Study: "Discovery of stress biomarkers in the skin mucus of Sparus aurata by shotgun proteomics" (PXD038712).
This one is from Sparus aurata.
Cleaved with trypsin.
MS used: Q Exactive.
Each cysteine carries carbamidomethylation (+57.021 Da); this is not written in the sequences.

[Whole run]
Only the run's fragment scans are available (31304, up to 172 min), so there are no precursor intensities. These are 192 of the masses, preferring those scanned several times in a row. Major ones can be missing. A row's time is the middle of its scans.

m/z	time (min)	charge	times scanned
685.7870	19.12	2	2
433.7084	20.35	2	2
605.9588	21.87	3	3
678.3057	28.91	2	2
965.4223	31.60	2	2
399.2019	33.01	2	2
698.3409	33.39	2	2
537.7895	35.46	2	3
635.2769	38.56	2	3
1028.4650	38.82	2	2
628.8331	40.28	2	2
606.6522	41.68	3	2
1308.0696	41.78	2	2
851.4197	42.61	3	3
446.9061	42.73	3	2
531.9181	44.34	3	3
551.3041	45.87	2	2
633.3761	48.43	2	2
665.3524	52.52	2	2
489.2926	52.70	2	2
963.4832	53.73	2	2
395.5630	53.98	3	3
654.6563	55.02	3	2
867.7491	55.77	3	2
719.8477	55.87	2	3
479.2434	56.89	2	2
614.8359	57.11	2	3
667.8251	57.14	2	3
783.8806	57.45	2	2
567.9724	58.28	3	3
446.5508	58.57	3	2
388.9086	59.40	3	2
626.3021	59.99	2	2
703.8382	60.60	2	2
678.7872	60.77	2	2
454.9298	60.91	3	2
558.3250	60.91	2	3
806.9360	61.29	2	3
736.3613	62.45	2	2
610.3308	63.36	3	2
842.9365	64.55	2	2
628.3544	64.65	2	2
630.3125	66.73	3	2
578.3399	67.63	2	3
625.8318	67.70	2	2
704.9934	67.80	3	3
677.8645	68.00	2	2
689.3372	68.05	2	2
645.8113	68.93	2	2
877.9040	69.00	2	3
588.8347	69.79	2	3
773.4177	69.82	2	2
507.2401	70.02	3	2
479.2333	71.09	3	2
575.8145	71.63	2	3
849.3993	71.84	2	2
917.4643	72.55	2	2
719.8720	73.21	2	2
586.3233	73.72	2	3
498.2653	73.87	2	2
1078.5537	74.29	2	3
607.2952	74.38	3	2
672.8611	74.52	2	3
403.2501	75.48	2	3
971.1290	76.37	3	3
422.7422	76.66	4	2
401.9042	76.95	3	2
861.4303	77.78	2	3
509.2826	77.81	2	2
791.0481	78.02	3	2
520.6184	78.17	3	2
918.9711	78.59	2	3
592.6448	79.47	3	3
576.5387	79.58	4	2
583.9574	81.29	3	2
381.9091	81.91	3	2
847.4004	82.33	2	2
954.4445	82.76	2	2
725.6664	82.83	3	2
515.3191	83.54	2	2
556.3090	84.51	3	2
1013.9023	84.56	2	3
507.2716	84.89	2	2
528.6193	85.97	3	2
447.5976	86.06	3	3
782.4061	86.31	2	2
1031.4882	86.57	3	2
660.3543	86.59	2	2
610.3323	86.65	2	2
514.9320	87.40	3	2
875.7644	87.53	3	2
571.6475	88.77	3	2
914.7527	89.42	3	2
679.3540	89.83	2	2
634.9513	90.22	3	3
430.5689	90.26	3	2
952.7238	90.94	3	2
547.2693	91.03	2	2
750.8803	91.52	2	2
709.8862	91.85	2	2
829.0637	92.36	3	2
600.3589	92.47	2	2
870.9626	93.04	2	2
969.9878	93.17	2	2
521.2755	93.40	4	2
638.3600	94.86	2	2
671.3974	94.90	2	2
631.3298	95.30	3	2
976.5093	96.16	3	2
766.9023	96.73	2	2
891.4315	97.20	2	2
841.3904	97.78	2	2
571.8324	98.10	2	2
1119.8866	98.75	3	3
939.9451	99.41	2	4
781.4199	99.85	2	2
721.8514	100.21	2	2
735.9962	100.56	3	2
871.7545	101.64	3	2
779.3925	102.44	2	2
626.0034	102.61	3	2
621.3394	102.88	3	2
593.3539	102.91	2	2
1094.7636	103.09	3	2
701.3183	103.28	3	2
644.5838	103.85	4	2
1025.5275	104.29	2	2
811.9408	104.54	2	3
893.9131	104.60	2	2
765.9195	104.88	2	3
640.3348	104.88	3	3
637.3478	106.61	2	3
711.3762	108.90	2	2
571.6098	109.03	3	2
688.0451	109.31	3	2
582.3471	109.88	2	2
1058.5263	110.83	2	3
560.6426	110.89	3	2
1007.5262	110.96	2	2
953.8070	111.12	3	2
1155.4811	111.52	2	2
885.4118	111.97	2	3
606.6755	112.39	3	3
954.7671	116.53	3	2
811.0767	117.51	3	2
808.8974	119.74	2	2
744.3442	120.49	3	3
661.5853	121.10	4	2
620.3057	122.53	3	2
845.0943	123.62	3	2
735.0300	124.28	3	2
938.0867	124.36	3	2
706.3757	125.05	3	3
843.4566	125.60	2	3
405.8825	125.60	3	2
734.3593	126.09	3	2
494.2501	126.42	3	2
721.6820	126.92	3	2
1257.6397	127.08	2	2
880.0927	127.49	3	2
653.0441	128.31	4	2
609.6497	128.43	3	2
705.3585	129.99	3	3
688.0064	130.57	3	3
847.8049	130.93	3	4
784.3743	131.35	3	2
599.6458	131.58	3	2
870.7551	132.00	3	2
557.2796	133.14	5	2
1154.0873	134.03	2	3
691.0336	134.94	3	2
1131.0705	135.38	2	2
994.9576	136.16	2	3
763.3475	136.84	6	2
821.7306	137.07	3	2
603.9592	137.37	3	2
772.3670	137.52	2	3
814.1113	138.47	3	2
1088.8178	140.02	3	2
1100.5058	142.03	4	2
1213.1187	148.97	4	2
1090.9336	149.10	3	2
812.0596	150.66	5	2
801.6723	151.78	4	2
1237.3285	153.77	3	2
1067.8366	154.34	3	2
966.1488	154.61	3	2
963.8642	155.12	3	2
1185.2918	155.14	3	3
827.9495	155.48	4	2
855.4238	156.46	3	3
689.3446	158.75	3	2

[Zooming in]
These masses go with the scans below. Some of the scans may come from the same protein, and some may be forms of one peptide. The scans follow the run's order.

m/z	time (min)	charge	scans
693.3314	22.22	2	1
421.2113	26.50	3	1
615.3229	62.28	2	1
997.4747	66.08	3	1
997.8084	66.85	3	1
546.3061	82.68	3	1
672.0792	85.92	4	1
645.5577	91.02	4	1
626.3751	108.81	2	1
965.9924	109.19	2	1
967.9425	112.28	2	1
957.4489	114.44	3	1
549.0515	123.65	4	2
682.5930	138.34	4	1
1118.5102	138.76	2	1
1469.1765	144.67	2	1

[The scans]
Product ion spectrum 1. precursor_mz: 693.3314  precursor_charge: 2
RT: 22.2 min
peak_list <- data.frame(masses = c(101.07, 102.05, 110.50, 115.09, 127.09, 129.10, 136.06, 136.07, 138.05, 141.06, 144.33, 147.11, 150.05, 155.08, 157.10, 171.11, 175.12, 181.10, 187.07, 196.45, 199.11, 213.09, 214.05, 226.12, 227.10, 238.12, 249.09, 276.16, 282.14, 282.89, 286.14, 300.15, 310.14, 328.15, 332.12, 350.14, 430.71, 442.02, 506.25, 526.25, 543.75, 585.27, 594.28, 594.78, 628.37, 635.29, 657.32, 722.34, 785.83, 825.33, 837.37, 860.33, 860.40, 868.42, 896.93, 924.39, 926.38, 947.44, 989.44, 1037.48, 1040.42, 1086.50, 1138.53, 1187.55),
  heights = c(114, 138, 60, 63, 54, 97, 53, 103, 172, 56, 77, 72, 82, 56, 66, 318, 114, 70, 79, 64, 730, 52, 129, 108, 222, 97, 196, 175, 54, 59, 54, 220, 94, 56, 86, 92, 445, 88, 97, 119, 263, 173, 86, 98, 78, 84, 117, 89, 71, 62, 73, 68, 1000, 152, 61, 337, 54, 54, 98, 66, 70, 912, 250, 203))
Fragment assignments: y1 +R at 175.12, y2 +T at 276.16, y4 +TE at 506.25, y5 +E at 635.29, y7 +PQ at 860.40, y7++ at 430.71, y8 +E at 989.44, y9 +P at 1086.50, y9++ at 543.75, y10 +T at 1187.55, y10++ at 594.28, b2 +TP at 199.11, b3 +T at 300.15, b5 +PE at 526.25, y10-H2O++ at 585.27, b2-H2O at 181.10, b3-H2O at 282.14, a2 at 171.11, int. PQ at 226.12, int. PE at 227.10, int. TPE-H2O at 310.14, int. TPE at 328.15, immonium Q at 101.07, immonium E at 102.05, y10++ iso1 at 594.78
Potential peptides:
1) TPTPEPQETETR, probability 99%

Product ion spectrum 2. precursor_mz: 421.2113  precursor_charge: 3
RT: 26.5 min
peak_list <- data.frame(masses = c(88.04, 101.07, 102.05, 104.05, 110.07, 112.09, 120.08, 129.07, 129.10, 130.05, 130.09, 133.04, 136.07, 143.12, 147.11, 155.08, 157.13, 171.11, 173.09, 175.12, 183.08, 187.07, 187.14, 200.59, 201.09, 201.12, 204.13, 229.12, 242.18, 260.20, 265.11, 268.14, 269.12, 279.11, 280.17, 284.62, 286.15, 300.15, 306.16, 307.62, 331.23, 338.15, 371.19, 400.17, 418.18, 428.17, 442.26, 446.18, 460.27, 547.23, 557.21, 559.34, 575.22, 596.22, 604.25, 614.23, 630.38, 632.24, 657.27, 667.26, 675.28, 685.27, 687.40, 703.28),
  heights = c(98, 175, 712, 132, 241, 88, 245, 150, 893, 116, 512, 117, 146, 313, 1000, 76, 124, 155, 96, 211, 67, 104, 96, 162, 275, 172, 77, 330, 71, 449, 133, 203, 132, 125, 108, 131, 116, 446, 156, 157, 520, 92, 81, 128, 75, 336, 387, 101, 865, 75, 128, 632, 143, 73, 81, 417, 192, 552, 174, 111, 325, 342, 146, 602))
Fragment assignments: y1 +K at 147.11, y2 +L at 260.20, y3 +A at 331.23, y4 +E at 460.27, y5 +V at 559.34, y5++ at 280.17, y6 +A at 630.38, y7 +G at 687.40, b2 +ER at 286.15, b3 +C at 446.18, b4 +E at 575.22, b5 +G at 632.24, b6 +A at 703.28, y1-H2O at 129.10, y1-NH3 at 130.09, y2-H2O at 242.18, y4-H2O at 442.26, b2-H2O at 268.14, b2-NH3 at 269.12, b3-H2O at 428.17, b4-H2O at 557.21, b4-H2O++ at 279.11, b5-H2O at 614.23, b5-H2O++ at 307.62, b6-H2O at 685.27, a1 at 102.05, a3 at 418.18, a4 at 547.23, a5 at 604.25, a6 at 675.28, int. GA-CO at 101.07, int. GA at 129.07, int. AV-CO at 143.12, int. AV at 171.11, int. EA-CO at 173.09, int. EA-H2O at 183.08, int. EG at 187.07, int. EA at 201.09, int. VE-CO at 201.12, int. VE at 229.12, int. AVE at 300.15, int. AVEA at 371.19, immonium R-NH3 at 112.09, immonium C(cam) at 133.04
Potential peptides:
1) ERCEGAVEALK, probability 99%

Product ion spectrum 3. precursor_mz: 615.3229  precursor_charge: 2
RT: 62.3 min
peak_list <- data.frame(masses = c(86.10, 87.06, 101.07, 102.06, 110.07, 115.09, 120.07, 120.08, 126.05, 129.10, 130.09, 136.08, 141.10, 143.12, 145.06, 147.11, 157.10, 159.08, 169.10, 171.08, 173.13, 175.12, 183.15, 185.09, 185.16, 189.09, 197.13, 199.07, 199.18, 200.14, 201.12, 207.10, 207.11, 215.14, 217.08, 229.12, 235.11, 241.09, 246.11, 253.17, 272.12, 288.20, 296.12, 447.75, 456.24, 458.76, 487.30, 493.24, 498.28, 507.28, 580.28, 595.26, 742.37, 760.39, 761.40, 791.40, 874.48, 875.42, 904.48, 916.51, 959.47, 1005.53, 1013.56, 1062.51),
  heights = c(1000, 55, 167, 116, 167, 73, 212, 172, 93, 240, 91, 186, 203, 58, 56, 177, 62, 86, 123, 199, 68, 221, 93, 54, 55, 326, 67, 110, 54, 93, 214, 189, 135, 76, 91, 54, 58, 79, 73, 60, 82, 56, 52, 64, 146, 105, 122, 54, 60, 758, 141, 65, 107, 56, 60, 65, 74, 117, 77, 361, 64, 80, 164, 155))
Fragment assignments: y1 +T at 120.07, y2 +S at 207.10, y8 at 916.51, y8++ at 458.76, y9 +P at 1013.56, y9++ at 507.28, b2 +ES at 217.08, y9-H2O++ at 498.28, b2-H2O at 199.07, b3-H2O at 296.12, b7-H2O at 791.40, b8-H2O at 904.48, b9-H2O at 1005.53, a1 at 102.06, a2 at 189.09, int. SP-CO at 157.10, int. SP at 185.09, int. LT-H2O at 197.13, int. LT at 215.14, immonium L/I at 86.10
Potential peptides:
1) ESPPLRELTST, probability 90%

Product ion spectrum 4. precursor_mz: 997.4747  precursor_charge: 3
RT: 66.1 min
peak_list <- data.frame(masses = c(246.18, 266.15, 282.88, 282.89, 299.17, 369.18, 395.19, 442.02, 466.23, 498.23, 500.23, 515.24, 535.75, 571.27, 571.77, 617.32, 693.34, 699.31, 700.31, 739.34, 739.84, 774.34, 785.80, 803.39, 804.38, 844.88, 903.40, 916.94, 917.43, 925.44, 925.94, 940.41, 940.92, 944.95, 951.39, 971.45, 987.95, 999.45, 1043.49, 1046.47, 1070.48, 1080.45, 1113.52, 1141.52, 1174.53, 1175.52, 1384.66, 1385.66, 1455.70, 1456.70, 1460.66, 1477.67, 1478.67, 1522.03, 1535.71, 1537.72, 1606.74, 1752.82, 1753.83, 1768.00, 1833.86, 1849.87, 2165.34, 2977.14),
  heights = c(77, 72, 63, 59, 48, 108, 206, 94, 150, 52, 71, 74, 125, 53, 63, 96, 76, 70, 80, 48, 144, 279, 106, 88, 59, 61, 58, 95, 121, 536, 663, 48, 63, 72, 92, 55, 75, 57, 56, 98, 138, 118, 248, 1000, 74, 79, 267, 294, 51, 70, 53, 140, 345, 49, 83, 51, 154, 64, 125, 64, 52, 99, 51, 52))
Fragment assignments: y2 +VK at 246.18, y6 at 617.32, y8 +GE at 803.39, y9 +N at 917.43, y10 +E at 1046.47, y11 +Q at 1174.53, y13 +PI at 1384.66, y14 +A at 1455.70, y17 +PAE at 1752.82, y18 +P at 1849.87, y18++ at 925.44, b6 at 774.34, b8 +PQ at 999.45, b8++ at 500.23, b9 +A at 1070.48, b9++ at 535.75, b10 +A at 1141.52, b10++ at 571.27, b14 at 1535.71, b15 +A at 1606.74, y18-NH3++ at 916.94, a8 at 971.45, a10 at 1113.52, int. APP at 266.15, int. PAEA at 369.18, int. PPAE at 395.19, int. PPAEA at 466.23, b10++ iso1 at 571.77, y18++ iso1 at 925.94, y13 iso1 at 1385.66, y14 iso1 at 1456.70, y17 iso1 at 1753.83
Potential peptides:
1) FPEREDPQAAPPAEAPIQENGEANGEVK, probability 90%
Probably co-isolated: LGQSEPTSLQHDMETYR, 2+, precursor 996.46. Ions: b3 at 299.17, b5 at 515.24, y5 at 699.31, y7 at 951.39, y12 at 1477.67

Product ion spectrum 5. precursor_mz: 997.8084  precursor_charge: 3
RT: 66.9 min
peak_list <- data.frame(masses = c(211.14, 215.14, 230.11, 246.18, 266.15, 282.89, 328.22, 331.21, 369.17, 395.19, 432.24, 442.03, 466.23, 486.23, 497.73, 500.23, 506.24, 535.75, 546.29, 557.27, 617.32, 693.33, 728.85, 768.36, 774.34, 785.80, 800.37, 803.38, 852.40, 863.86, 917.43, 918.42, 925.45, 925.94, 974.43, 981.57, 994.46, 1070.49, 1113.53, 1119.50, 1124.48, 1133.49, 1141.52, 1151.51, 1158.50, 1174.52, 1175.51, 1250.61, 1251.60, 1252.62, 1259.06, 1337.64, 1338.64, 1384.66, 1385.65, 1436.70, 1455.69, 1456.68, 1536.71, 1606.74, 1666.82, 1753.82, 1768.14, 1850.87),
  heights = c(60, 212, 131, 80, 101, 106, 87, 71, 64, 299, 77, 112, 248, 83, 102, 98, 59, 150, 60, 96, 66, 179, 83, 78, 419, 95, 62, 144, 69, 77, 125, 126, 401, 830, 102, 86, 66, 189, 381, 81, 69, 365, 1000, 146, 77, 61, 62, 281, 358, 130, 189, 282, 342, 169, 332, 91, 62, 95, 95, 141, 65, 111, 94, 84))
Against scan 4, the neutral mass is about 1.00 Da heavier. The peaks in common include scan 4's b8++, b9, b9++, b10, b15, y2, y6 and y8. Shifted by that mass: scan 4's y9 to 918.42, y11 to 1175.51, y13 to 1385.65, y14 to 1456.68, y17 to 1753.82.
Fragment assignments: y2 +VK at 246.18, y4 +GE at 432.24, y5 +N at 546.29, y6 +A at 617.32, y8 +GE at 803.38, y9 +N[+0.9840] at 918.42, y11 +QE at 1175.51, y13 +PI at 1385.65, y13++ at 693.33, y14 +A at 1456.68, y14++ at 728.85, y17 +PAE at 1753.82, y18 +P at 1850.87, y18++ at 925.94, b6 at 774.34, b8++ +PQ at 500.23, b9 +A at 1070.49, b9++ at 535.75, b10 +A at 1141.52, b14++ at 768.36, b15 +A at 1606.74, b16++ +P at 852.40, y11-NH3 at 1158.50, y18-NH3++ at 917.43, b10-NH3 at 1124.48, a10 at 1113.53, int. PI at 211.14, int. APP at 266.15, int. PAEA at 369.17, int. PPAE at 395.19, int. PPAEA at 466.23
Potential peptides:
1) FPEREDPQAAPPAEAPIQEN[+0.9840]GEANGEVK, probability 90%

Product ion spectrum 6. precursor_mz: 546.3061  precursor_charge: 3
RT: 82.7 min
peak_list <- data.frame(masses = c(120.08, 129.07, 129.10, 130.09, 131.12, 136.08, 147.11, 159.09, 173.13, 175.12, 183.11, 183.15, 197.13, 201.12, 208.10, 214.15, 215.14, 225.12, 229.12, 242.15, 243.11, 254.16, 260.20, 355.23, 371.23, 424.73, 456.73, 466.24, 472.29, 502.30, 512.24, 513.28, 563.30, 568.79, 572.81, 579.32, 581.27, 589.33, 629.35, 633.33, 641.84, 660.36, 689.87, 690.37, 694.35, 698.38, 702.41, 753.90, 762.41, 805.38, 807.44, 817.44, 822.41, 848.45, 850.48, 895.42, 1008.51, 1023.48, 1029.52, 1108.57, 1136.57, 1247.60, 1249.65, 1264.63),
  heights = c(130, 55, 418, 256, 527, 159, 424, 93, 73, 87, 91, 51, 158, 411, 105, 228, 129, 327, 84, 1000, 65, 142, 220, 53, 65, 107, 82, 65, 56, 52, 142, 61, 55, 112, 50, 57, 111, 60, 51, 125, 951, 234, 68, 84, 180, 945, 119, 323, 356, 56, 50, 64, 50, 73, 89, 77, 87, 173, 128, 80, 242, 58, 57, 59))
Fragment assignments: y1 +K at 147.11, y2 +I at 260.20, y4 +NQ at 502.30, y5 +S at 589.33, y6 +L at 702.41, y7 +D at 817.44, y9 +PD at 1029.52, y11++ +PR at 641.84, y12++ +I at 698.38, y13++ +Q at 762.41, b2 +IQ at 242.15, b3 +I at 355.23, b11 at 1249.65, y1-H2O at 129.10, y1-NH3 at 130.09, y3-NH3 at 371.23, y11-NH3++ at 633.33, y12-NH3++ at 689.87, y13-NH3++ at 753.90, b2-NH3 at 225.12, a2 at 214.15, int. LS-CO at 173.13, int. LS-H2O at 183.11, int. LS at 201.12, int. DL at 229.12, int. NQ at 243.11, int. PR at 254.16, int. PRPD at 466.24, int. PRPDD at 581.27, int. PRPDDL at 694.35, y12-NH3++ iso1 at 690.37
Potential peptides:
1) IQIPRPDDLSNQIK, probability 99%

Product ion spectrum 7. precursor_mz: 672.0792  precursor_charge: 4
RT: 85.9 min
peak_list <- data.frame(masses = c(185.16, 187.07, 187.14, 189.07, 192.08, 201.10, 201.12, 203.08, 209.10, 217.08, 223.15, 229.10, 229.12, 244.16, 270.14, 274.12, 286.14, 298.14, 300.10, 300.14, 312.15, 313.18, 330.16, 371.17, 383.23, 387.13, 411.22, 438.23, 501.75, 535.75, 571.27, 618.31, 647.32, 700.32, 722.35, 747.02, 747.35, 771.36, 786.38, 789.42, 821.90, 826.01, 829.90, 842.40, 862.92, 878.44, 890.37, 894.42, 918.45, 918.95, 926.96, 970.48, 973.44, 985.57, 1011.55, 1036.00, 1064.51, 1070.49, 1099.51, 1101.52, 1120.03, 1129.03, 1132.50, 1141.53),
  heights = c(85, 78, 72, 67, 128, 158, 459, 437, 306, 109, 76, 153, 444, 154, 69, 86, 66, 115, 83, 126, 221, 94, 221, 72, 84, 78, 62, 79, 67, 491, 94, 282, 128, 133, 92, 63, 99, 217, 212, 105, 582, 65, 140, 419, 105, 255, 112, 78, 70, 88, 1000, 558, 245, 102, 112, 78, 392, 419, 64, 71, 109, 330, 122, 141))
Fragment assignments: y11++ at 722.35, y12++ +Q at 786.38, y13++ +A at 821.90, y14++ +L at 878.44, y15++ +P at 926.96, y15+++ at 618.31, y16++ +S at 970.48, y16+++ at 647.32, y17++ +M at 1036.00, y18++ +G at 1064.51, y19++ +E at 1129.03, b2 +LD at 229.12, b3 +T at 330.16, y15-NH3++ at 918.45, y19-H2O++ at 1120.03, b3-H2O at 312.15, b4-H2O at 411.22, a2 at 201.12, int. EG at 187.07, int. GM at 189.07, int. DT at 217.08, int. VEG at 286.14, int. LAQ at 313.18, y15-NH3++ iso1 at 918.95
Potential peptides:
1) LDTVEGMSPLAQMEEERREHVTK, probability 99%

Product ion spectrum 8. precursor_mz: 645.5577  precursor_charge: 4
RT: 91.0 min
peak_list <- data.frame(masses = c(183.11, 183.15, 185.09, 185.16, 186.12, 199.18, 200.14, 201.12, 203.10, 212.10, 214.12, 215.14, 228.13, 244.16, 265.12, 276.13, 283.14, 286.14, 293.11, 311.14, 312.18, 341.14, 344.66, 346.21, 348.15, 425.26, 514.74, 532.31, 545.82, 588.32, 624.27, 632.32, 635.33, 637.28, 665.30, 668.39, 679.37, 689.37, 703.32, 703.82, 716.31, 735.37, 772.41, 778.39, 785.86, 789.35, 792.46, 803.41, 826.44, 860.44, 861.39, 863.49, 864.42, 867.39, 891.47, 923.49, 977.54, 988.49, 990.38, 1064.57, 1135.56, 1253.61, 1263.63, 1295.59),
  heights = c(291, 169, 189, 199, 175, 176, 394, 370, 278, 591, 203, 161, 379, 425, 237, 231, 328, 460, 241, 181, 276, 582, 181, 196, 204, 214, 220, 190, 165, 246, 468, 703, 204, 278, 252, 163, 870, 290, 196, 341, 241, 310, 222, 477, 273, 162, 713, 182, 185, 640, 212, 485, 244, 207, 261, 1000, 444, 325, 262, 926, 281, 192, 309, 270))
Fragment assignments: y7 at 826.44, y8 +P at 923.49, y11 +PNE at 1263.63, y11++ at 632.32, b6 at 716.31, b8 +CN at 990.38, b5-H2O++ at 293.11
Potential peptides:
1) GFHCTLCNVNLPNEPSLDQHVK, probability 60%
Probably co-isolated: TTYFQCFQGNTYLHR, 3+, precursor 645.97. Ions: b2 at 203.10, y2 at 312.18, y3 at 425.26, y4 at 588.32, y5 at 689.37, y6 at 803.41, y7 at 860.44, y8 at 988.49, y9 at 1135.56, y10 at 1295.59

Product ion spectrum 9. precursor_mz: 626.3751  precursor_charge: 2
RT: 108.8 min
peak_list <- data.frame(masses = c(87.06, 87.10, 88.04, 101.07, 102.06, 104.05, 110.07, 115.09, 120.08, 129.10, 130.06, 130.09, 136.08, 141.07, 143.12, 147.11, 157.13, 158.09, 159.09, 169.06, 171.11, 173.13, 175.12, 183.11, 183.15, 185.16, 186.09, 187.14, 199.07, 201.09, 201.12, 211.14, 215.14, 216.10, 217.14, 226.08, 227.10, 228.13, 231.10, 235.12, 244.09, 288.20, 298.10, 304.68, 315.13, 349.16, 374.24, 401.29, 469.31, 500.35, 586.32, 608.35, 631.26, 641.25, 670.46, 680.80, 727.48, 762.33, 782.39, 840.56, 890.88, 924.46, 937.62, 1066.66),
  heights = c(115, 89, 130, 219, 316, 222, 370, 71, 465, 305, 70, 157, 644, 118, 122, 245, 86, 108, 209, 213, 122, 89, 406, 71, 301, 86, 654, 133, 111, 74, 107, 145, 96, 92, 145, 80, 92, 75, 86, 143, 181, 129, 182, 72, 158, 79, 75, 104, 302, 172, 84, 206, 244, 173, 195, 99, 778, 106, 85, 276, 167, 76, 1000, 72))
Fragment assignments: y1 +R at 175.12, y2 +I at 288.20, y3 +L at 401.29, y4 +V at 500.35, y6 +GL at 670.46, y7 +G at 727.48, y8 +L at 840.56, y9 +P at 937.62, y9++ at 469.31, y10 +E at 1066.66, b2 +AN at 186.09, b3 +E at 315.13, b2-NH3 at 169.06, b3-NH3 at 298.10, a2 at 158.09, int. LGG at 228.13, immonium N at 87.06, immonium E at 102.06
Potential peptides:
1) ANEPLGGLVLIR, probability 99%

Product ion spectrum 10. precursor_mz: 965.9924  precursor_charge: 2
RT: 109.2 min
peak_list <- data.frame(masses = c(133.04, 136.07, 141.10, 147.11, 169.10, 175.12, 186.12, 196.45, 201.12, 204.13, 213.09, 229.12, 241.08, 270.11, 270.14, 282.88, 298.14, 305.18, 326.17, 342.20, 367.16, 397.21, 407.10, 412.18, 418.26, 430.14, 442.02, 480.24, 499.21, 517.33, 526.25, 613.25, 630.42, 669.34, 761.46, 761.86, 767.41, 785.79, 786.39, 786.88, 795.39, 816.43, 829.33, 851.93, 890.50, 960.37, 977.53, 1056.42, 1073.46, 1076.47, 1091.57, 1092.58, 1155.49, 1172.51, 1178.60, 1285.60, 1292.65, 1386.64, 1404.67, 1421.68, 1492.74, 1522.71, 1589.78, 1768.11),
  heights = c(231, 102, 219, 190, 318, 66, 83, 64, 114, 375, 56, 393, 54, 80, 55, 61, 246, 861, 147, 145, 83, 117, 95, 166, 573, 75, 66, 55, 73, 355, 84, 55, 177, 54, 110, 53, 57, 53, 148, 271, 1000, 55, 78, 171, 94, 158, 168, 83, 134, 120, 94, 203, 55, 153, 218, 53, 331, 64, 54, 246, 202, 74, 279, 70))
Fragment assignments: y1 +K at 147.11, y2 +G at 204.13, y3 +T at 305.18, y4 +I at 418.26, y5 +V at 517.33, y6 +I at 630.42, y7 +M at 761.46, y8 +E at 890.50, y9 +S at 977.53, y10 +N at 1091.57, y11 +S at 1178.60, y12 +N at 1292.65, y13 +E at 1421.68, y14 +A at 1492.74, y15 +P at 1589.78, y15++ at 795.39, y16++ +L at 851.93, b2 +ID at 229.12, b3 +L at 342.20, y2-H2O at 186.12, y13-NH3 at 1404.67, y15-H2O++ at 786.39, y15-NH3++ at 786.88, a2 at 201.12, int. PA-CO at 141.10, int. PA at 169.10, int. PAE at 298.14, int. DLP at 326.17, int. DLPA at 397.21, int. PAEN at 412.18, int. PAENS at 499.21, int. PAENSN at 613.25
Potential peptides:
1) IDLPAENSNSEMIVITGK, probability 99%

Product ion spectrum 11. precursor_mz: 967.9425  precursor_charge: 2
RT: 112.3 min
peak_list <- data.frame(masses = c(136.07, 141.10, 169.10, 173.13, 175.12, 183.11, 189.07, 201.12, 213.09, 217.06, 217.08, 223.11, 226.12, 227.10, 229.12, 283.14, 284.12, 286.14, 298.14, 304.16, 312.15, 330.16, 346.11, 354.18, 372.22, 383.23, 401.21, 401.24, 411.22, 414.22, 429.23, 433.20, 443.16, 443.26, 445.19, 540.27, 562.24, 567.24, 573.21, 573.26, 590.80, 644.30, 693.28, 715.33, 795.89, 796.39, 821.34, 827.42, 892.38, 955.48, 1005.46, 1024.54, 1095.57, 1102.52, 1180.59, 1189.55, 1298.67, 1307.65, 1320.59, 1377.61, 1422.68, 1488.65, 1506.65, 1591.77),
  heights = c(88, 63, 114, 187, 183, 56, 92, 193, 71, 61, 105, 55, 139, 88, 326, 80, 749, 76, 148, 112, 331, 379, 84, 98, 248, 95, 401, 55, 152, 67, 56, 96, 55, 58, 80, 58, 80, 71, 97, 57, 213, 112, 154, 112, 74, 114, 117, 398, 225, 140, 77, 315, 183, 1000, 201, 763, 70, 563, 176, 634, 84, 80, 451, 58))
Fragment assignments: y1 +R at 175.12, y2 +E at 304.16, y3 +E at 433.20, y4 +E at 562.24, y5 +M at 693.28, y6 +Q at 821.34, y7 +A at 892.38, y8 +L at 1005.46, y9 +P at 1102.52, y10 +S at 1189.55, y11 +M at 1320.59, y12 +G at 1377.61, y13 +E at 1506.65, b2 +LD at 229.12, b3 +T at 330.16, b4 +V at 429.23, y13-H2O at 1488.65, b3-H2O at 312.15, b4-H2O at 411.22, b5-H2O at 540.27, a2 at 201.12, a4 at 401.24, int. GM at 189.07, int. DT at 217.08, int. VEG at 286.14, int. DTVE at 445.19
Potential peptides:
1) LDTVEGMSPLAQMEEER, probability 99%

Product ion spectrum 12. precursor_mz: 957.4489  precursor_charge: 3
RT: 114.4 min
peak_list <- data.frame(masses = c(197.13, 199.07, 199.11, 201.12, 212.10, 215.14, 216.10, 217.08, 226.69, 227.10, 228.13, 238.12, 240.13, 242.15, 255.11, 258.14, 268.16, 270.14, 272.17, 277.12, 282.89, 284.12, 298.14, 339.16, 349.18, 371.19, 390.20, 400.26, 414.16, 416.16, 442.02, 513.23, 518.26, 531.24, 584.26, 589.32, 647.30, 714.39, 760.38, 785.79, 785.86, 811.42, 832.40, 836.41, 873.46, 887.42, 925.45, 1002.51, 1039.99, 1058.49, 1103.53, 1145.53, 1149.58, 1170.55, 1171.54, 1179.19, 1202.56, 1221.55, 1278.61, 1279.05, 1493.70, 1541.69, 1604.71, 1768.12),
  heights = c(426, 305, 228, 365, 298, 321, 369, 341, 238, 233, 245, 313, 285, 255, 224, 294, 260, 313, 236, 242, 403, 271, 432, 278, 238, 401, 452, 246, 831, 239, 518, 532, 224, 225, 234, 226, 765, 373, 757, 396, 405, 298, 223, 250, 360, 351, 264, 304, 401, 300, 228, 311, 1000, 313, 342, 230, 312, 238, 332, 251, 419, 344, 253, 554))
Fragment assignments: none
Potential peptides: no peptide assigned

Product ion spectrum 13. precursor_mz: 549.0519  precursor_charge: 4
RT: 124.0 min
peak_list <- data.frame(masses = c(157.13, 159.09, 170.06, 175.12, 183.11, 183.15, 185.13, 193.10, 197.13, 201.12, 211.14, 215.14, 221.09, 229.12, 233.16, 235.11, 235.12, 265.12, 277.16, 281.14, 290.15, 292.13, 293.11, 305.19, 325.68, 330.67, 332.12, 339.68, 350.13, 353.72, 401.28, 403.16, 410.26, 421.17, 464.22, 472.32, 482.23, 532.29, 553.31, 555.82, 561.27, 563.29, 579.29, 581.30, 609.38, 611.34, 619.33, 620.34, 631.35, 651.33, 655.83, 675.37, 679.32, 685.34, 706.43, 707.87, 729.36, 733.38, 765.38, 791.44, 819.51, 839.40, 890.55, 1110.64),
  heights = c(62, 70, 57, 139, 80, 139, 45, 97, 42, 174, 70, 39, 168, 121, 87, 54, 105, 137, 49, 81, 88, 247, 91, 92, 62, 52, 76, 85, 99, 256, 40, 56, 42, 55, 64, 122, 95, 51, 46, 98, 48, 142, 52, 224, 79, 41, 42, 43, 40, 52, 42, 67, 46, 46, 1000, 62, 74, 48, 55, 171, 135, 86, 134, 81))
Fragment assignments: none
Potential peptides: none found

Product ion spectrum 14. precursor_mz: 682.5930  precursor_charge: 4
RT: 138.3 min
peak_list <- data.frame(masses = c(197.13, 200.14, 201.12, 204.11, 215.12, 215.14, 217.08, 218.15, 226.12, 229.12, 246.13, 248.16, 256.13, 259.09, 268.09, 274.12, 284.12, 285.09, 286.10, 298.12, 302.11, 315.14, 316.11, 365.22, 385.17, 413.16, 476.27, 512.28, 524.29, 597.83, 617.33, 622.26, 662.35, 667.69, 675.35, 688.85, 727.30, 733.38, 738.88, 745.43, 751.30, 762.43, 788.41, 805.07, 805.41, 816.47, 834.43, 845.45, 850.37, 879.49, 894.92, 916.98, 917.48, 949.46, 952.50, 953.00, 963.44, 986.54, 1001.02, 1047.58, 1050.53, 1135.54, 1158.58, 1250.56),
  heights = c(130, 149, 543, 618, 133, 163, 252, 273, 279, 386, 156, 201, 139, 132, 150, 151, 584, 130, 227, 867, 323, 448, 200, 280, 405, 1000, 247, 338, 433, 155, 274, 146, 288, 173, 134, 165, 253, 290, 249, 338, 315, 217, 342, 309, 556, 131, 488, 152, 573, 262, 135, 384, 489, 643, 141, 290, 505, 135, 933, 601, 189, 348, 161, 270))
Fragment assignments: y2 +AK at 218.15, y3 +F at 365.22, y4 +F at 512.28, y6 +HI at 762.43, y10++ at 617.33, y12++ +QD at 738.88, y13++ +V at 788.41, y16++ +GSI at 916.98, y17++ +A at 952.50, y18++ +P at 1001.02, y18+++ at 667.69, y21++ +GEE at 1158.58, y22+++ +P at 805.07, b2 +WQ at 315.14, b6 at 727.30, y2-H2O at 200.14, y2-NH3 at 201.12, b2-NH3 at 298.12, int. PAG at 226.12, int. PGE at 284.12, int. GEE at 316.11, int. PGEE at 413.16, y22+++ iso1 at 805.41, y16++ iso1 at 917.48, y17++ iso1 at 953.00
Potential peptides:
1) WQPGEEPAGSIVQDSRLDHIFFAK, probability 99%

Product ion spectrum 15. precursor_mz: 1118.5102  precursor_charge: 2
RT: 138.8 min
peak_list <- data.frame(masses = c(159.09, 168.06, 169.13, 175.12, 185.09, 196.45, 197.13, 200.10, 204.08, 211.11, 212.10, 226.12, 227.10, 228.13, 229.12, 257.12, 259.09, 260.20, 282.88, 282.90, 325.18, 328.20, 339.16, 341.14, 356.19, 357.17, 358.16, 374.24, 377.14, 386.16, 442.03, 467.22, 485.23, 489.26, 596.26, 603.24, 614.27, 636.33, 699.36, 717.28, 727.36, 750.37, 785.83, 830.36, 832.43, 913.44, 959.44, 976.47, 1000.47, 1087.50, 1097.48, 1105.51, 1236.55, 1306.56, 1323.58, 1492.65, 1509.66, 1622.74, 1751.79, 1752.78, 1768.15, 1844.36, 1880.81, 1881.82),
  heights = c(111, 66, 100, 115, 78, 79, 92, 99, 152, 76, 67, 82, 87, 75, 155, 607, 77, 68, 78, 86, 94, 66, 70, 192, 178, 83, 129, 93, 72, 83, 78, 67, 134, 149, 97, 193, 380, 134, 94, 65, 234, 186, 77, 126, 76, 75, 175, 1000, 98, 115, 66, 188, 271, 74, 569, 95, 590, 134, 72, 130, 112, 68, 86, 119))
Fragment assignments: y2 +LK at 260.20, y3 +N at 374.24, y4 +D at 489.26, y5 +F at 636.33, y6 +N at 750.37, y8 +PE at 976.47, y9 +E at 1105.51, y10 +M at 1236.55, y11 +S at 1323.58, y12 +W at 1509.66, y13 +I at 1622.74, y14 +E at 1751.79, y15 +E at 1880.81, b3 +GAQ at 257.12, b4 +V at 356.19, b5 +E at 485.23, b6 +E at 614.27, b7 +I at 727.36, b8 +W at 913.44, b9 +S at 1000.47, y8-NH3 at 959.44, y9-H2O at 1087.50, y11-NH3 at 1306.56, b4-NH3 at 339.16, b5-H2O at 467.22, b6-H2O at 596.26, a4 at 328.20, a7 at 699.36, int. AQ at 200.10, int. VE-H2O at 211.11, int. EP at 227.10, int. QV at 228.13, int. VE at 229.12, int. EE at 259.09, int. PEN at 341.14, int. QVE at 357.17, int. VEE at 358.16, int. NFD at 377.14, int. PENFD at 603.24, int. PENFDN at 717.28, immonium W at 159.09, y15 iso1 at 1881.82
Potential peptides:
1) GAQVEEIWSMEPENFDNLK, probability 99%

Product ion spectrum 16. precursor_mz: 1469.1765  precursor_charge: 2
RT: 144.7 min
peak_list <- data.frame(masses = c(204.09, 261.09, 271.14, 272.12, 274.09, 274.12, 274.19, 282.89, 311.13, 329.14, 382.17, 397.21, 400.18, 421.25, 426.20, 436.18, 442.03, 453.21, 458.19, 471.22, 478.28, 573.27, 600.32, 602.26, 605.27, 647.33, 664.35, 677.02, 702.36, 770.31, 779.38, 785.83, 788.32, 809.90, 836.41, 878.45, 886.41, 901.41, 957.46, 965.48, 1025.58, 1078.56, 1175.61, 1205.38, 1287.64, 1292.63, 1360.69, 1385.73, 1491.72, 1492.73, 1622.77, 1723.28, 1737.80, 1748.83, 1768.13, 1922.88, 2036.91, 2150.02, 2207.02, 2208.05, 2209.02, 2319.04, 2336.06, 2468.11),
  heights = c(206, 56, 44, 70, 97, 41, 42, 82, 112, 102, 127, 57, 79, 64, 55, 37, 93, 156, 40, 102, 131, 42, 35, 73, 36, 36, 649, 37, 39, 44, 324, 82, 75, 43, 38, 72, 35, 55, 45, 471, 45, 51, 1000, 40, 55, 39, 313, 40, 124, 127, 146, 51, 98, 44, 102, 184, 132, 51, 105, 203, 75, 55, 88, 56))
Fragment assignments: y2 +VR at 274.19, y3 +F at 421.25, y4 +G at 478.28, y5 +W at 664.35, y6 +D at 779.38, y7 +V at 878.45, y8 +S at 965.48, y9 +I at 1078.56, y10 +P at 1175.61, y12 +GQ at 1360.69, y13 +M at 1491.72, y14 +M at 1622.77, y15 +D at 1737.80, y17 +GQ at 1922.88, y18 +N at 2036.91, y19 +L at 2150.02, y20 +G at 2207.02, y21 +E at 2336.06, b3 +EAQ at 329.14, b4 +A at 400.18, b5 +A at 471.22, b6 +M at 602.26, b8 +EG at 788.32, b9 +L at 901.41, y5-NH3 at 647.33, y21-NH3 at 2319.04, b3-H2O at 311.13, b4-H2O at 382.17, b5-H2O at 453.21, b8-H2O at 770.31, int. ME at 261.09, int. AQA at 271.14, int. AAM at 274.12, y13 iso1 at 1492.73
Potential peptides:
1) EAQAAMEGLNGQDMMGQPISVDWGFVR, probability 99%

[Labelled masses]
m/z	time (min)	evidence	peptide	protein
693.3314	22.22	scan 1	TPTPEPQETETR	NRBP2
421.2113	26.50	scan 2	ERCEGAVEALK	HDLBP
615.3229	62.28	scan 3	ESPPLRELTST	Sulfotransferase (A0A671YQA9)
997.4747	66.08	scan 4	FPEREDPQAAPPAEAPIQENGEANGEVK	HDLBP
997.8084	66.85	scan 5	FPEREDPQAAPPAEAPIQEN[+0.9840]GEANGEVK	HDLBP
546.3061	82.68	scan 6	IQIPRPDDLSNQIK	HDLBP
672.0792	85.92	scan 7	LDTVEGMSPLAQMEEERREHVTK	SEPTIN7
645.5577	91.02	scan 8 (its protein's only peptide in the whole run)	GFHCTLCNVNLPNEPSLDQHVK (uncertain)	tut1, if the peptide is right (rests on one peptide)
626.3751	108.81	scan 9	ANEPLGGLVLIR	Zgc:152891 (A0A671UZ76)
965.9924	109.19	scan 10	IDLPAENSNSEMIVITGK	HDLBP
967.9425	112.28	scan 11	LDTVEGMSPLAQMEEER	SEPTIN7
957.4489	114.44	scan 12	unlabelled	-
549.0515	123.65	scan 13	unlabelled	-
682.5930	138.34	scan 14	WQPGEEPAGSIVQDSRLDHIFFAK	UCHL5
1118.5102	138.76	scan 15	GAQVEEIWSMEPENFDNLK	UCHL5
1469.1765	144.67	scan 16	EAQAAMEGLNGQDMMGQPISVDWGFVR	RBM8A

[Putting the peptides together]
- Scans 2, 4, 5, 6 and 10: 4 peptides of Vigilin (HDLBP, A0A671VJ82). These scans cover residues 188-201, 619-636, 913-940 and 961-971 of its 1274 residues.
- Scans 7 and 11: 2 peptides of Septin (SEPTIN7, A0A671WQN1). These scans cover residues 320-342 of its 431 residues.
- Scans 14 and 15: 2 peptides of Ubiquitin carboxyl-terminal hydrolase (UCHL5, A0A671VQX5). These scans cover residues 29-47 and 58-81 of its 339 residues.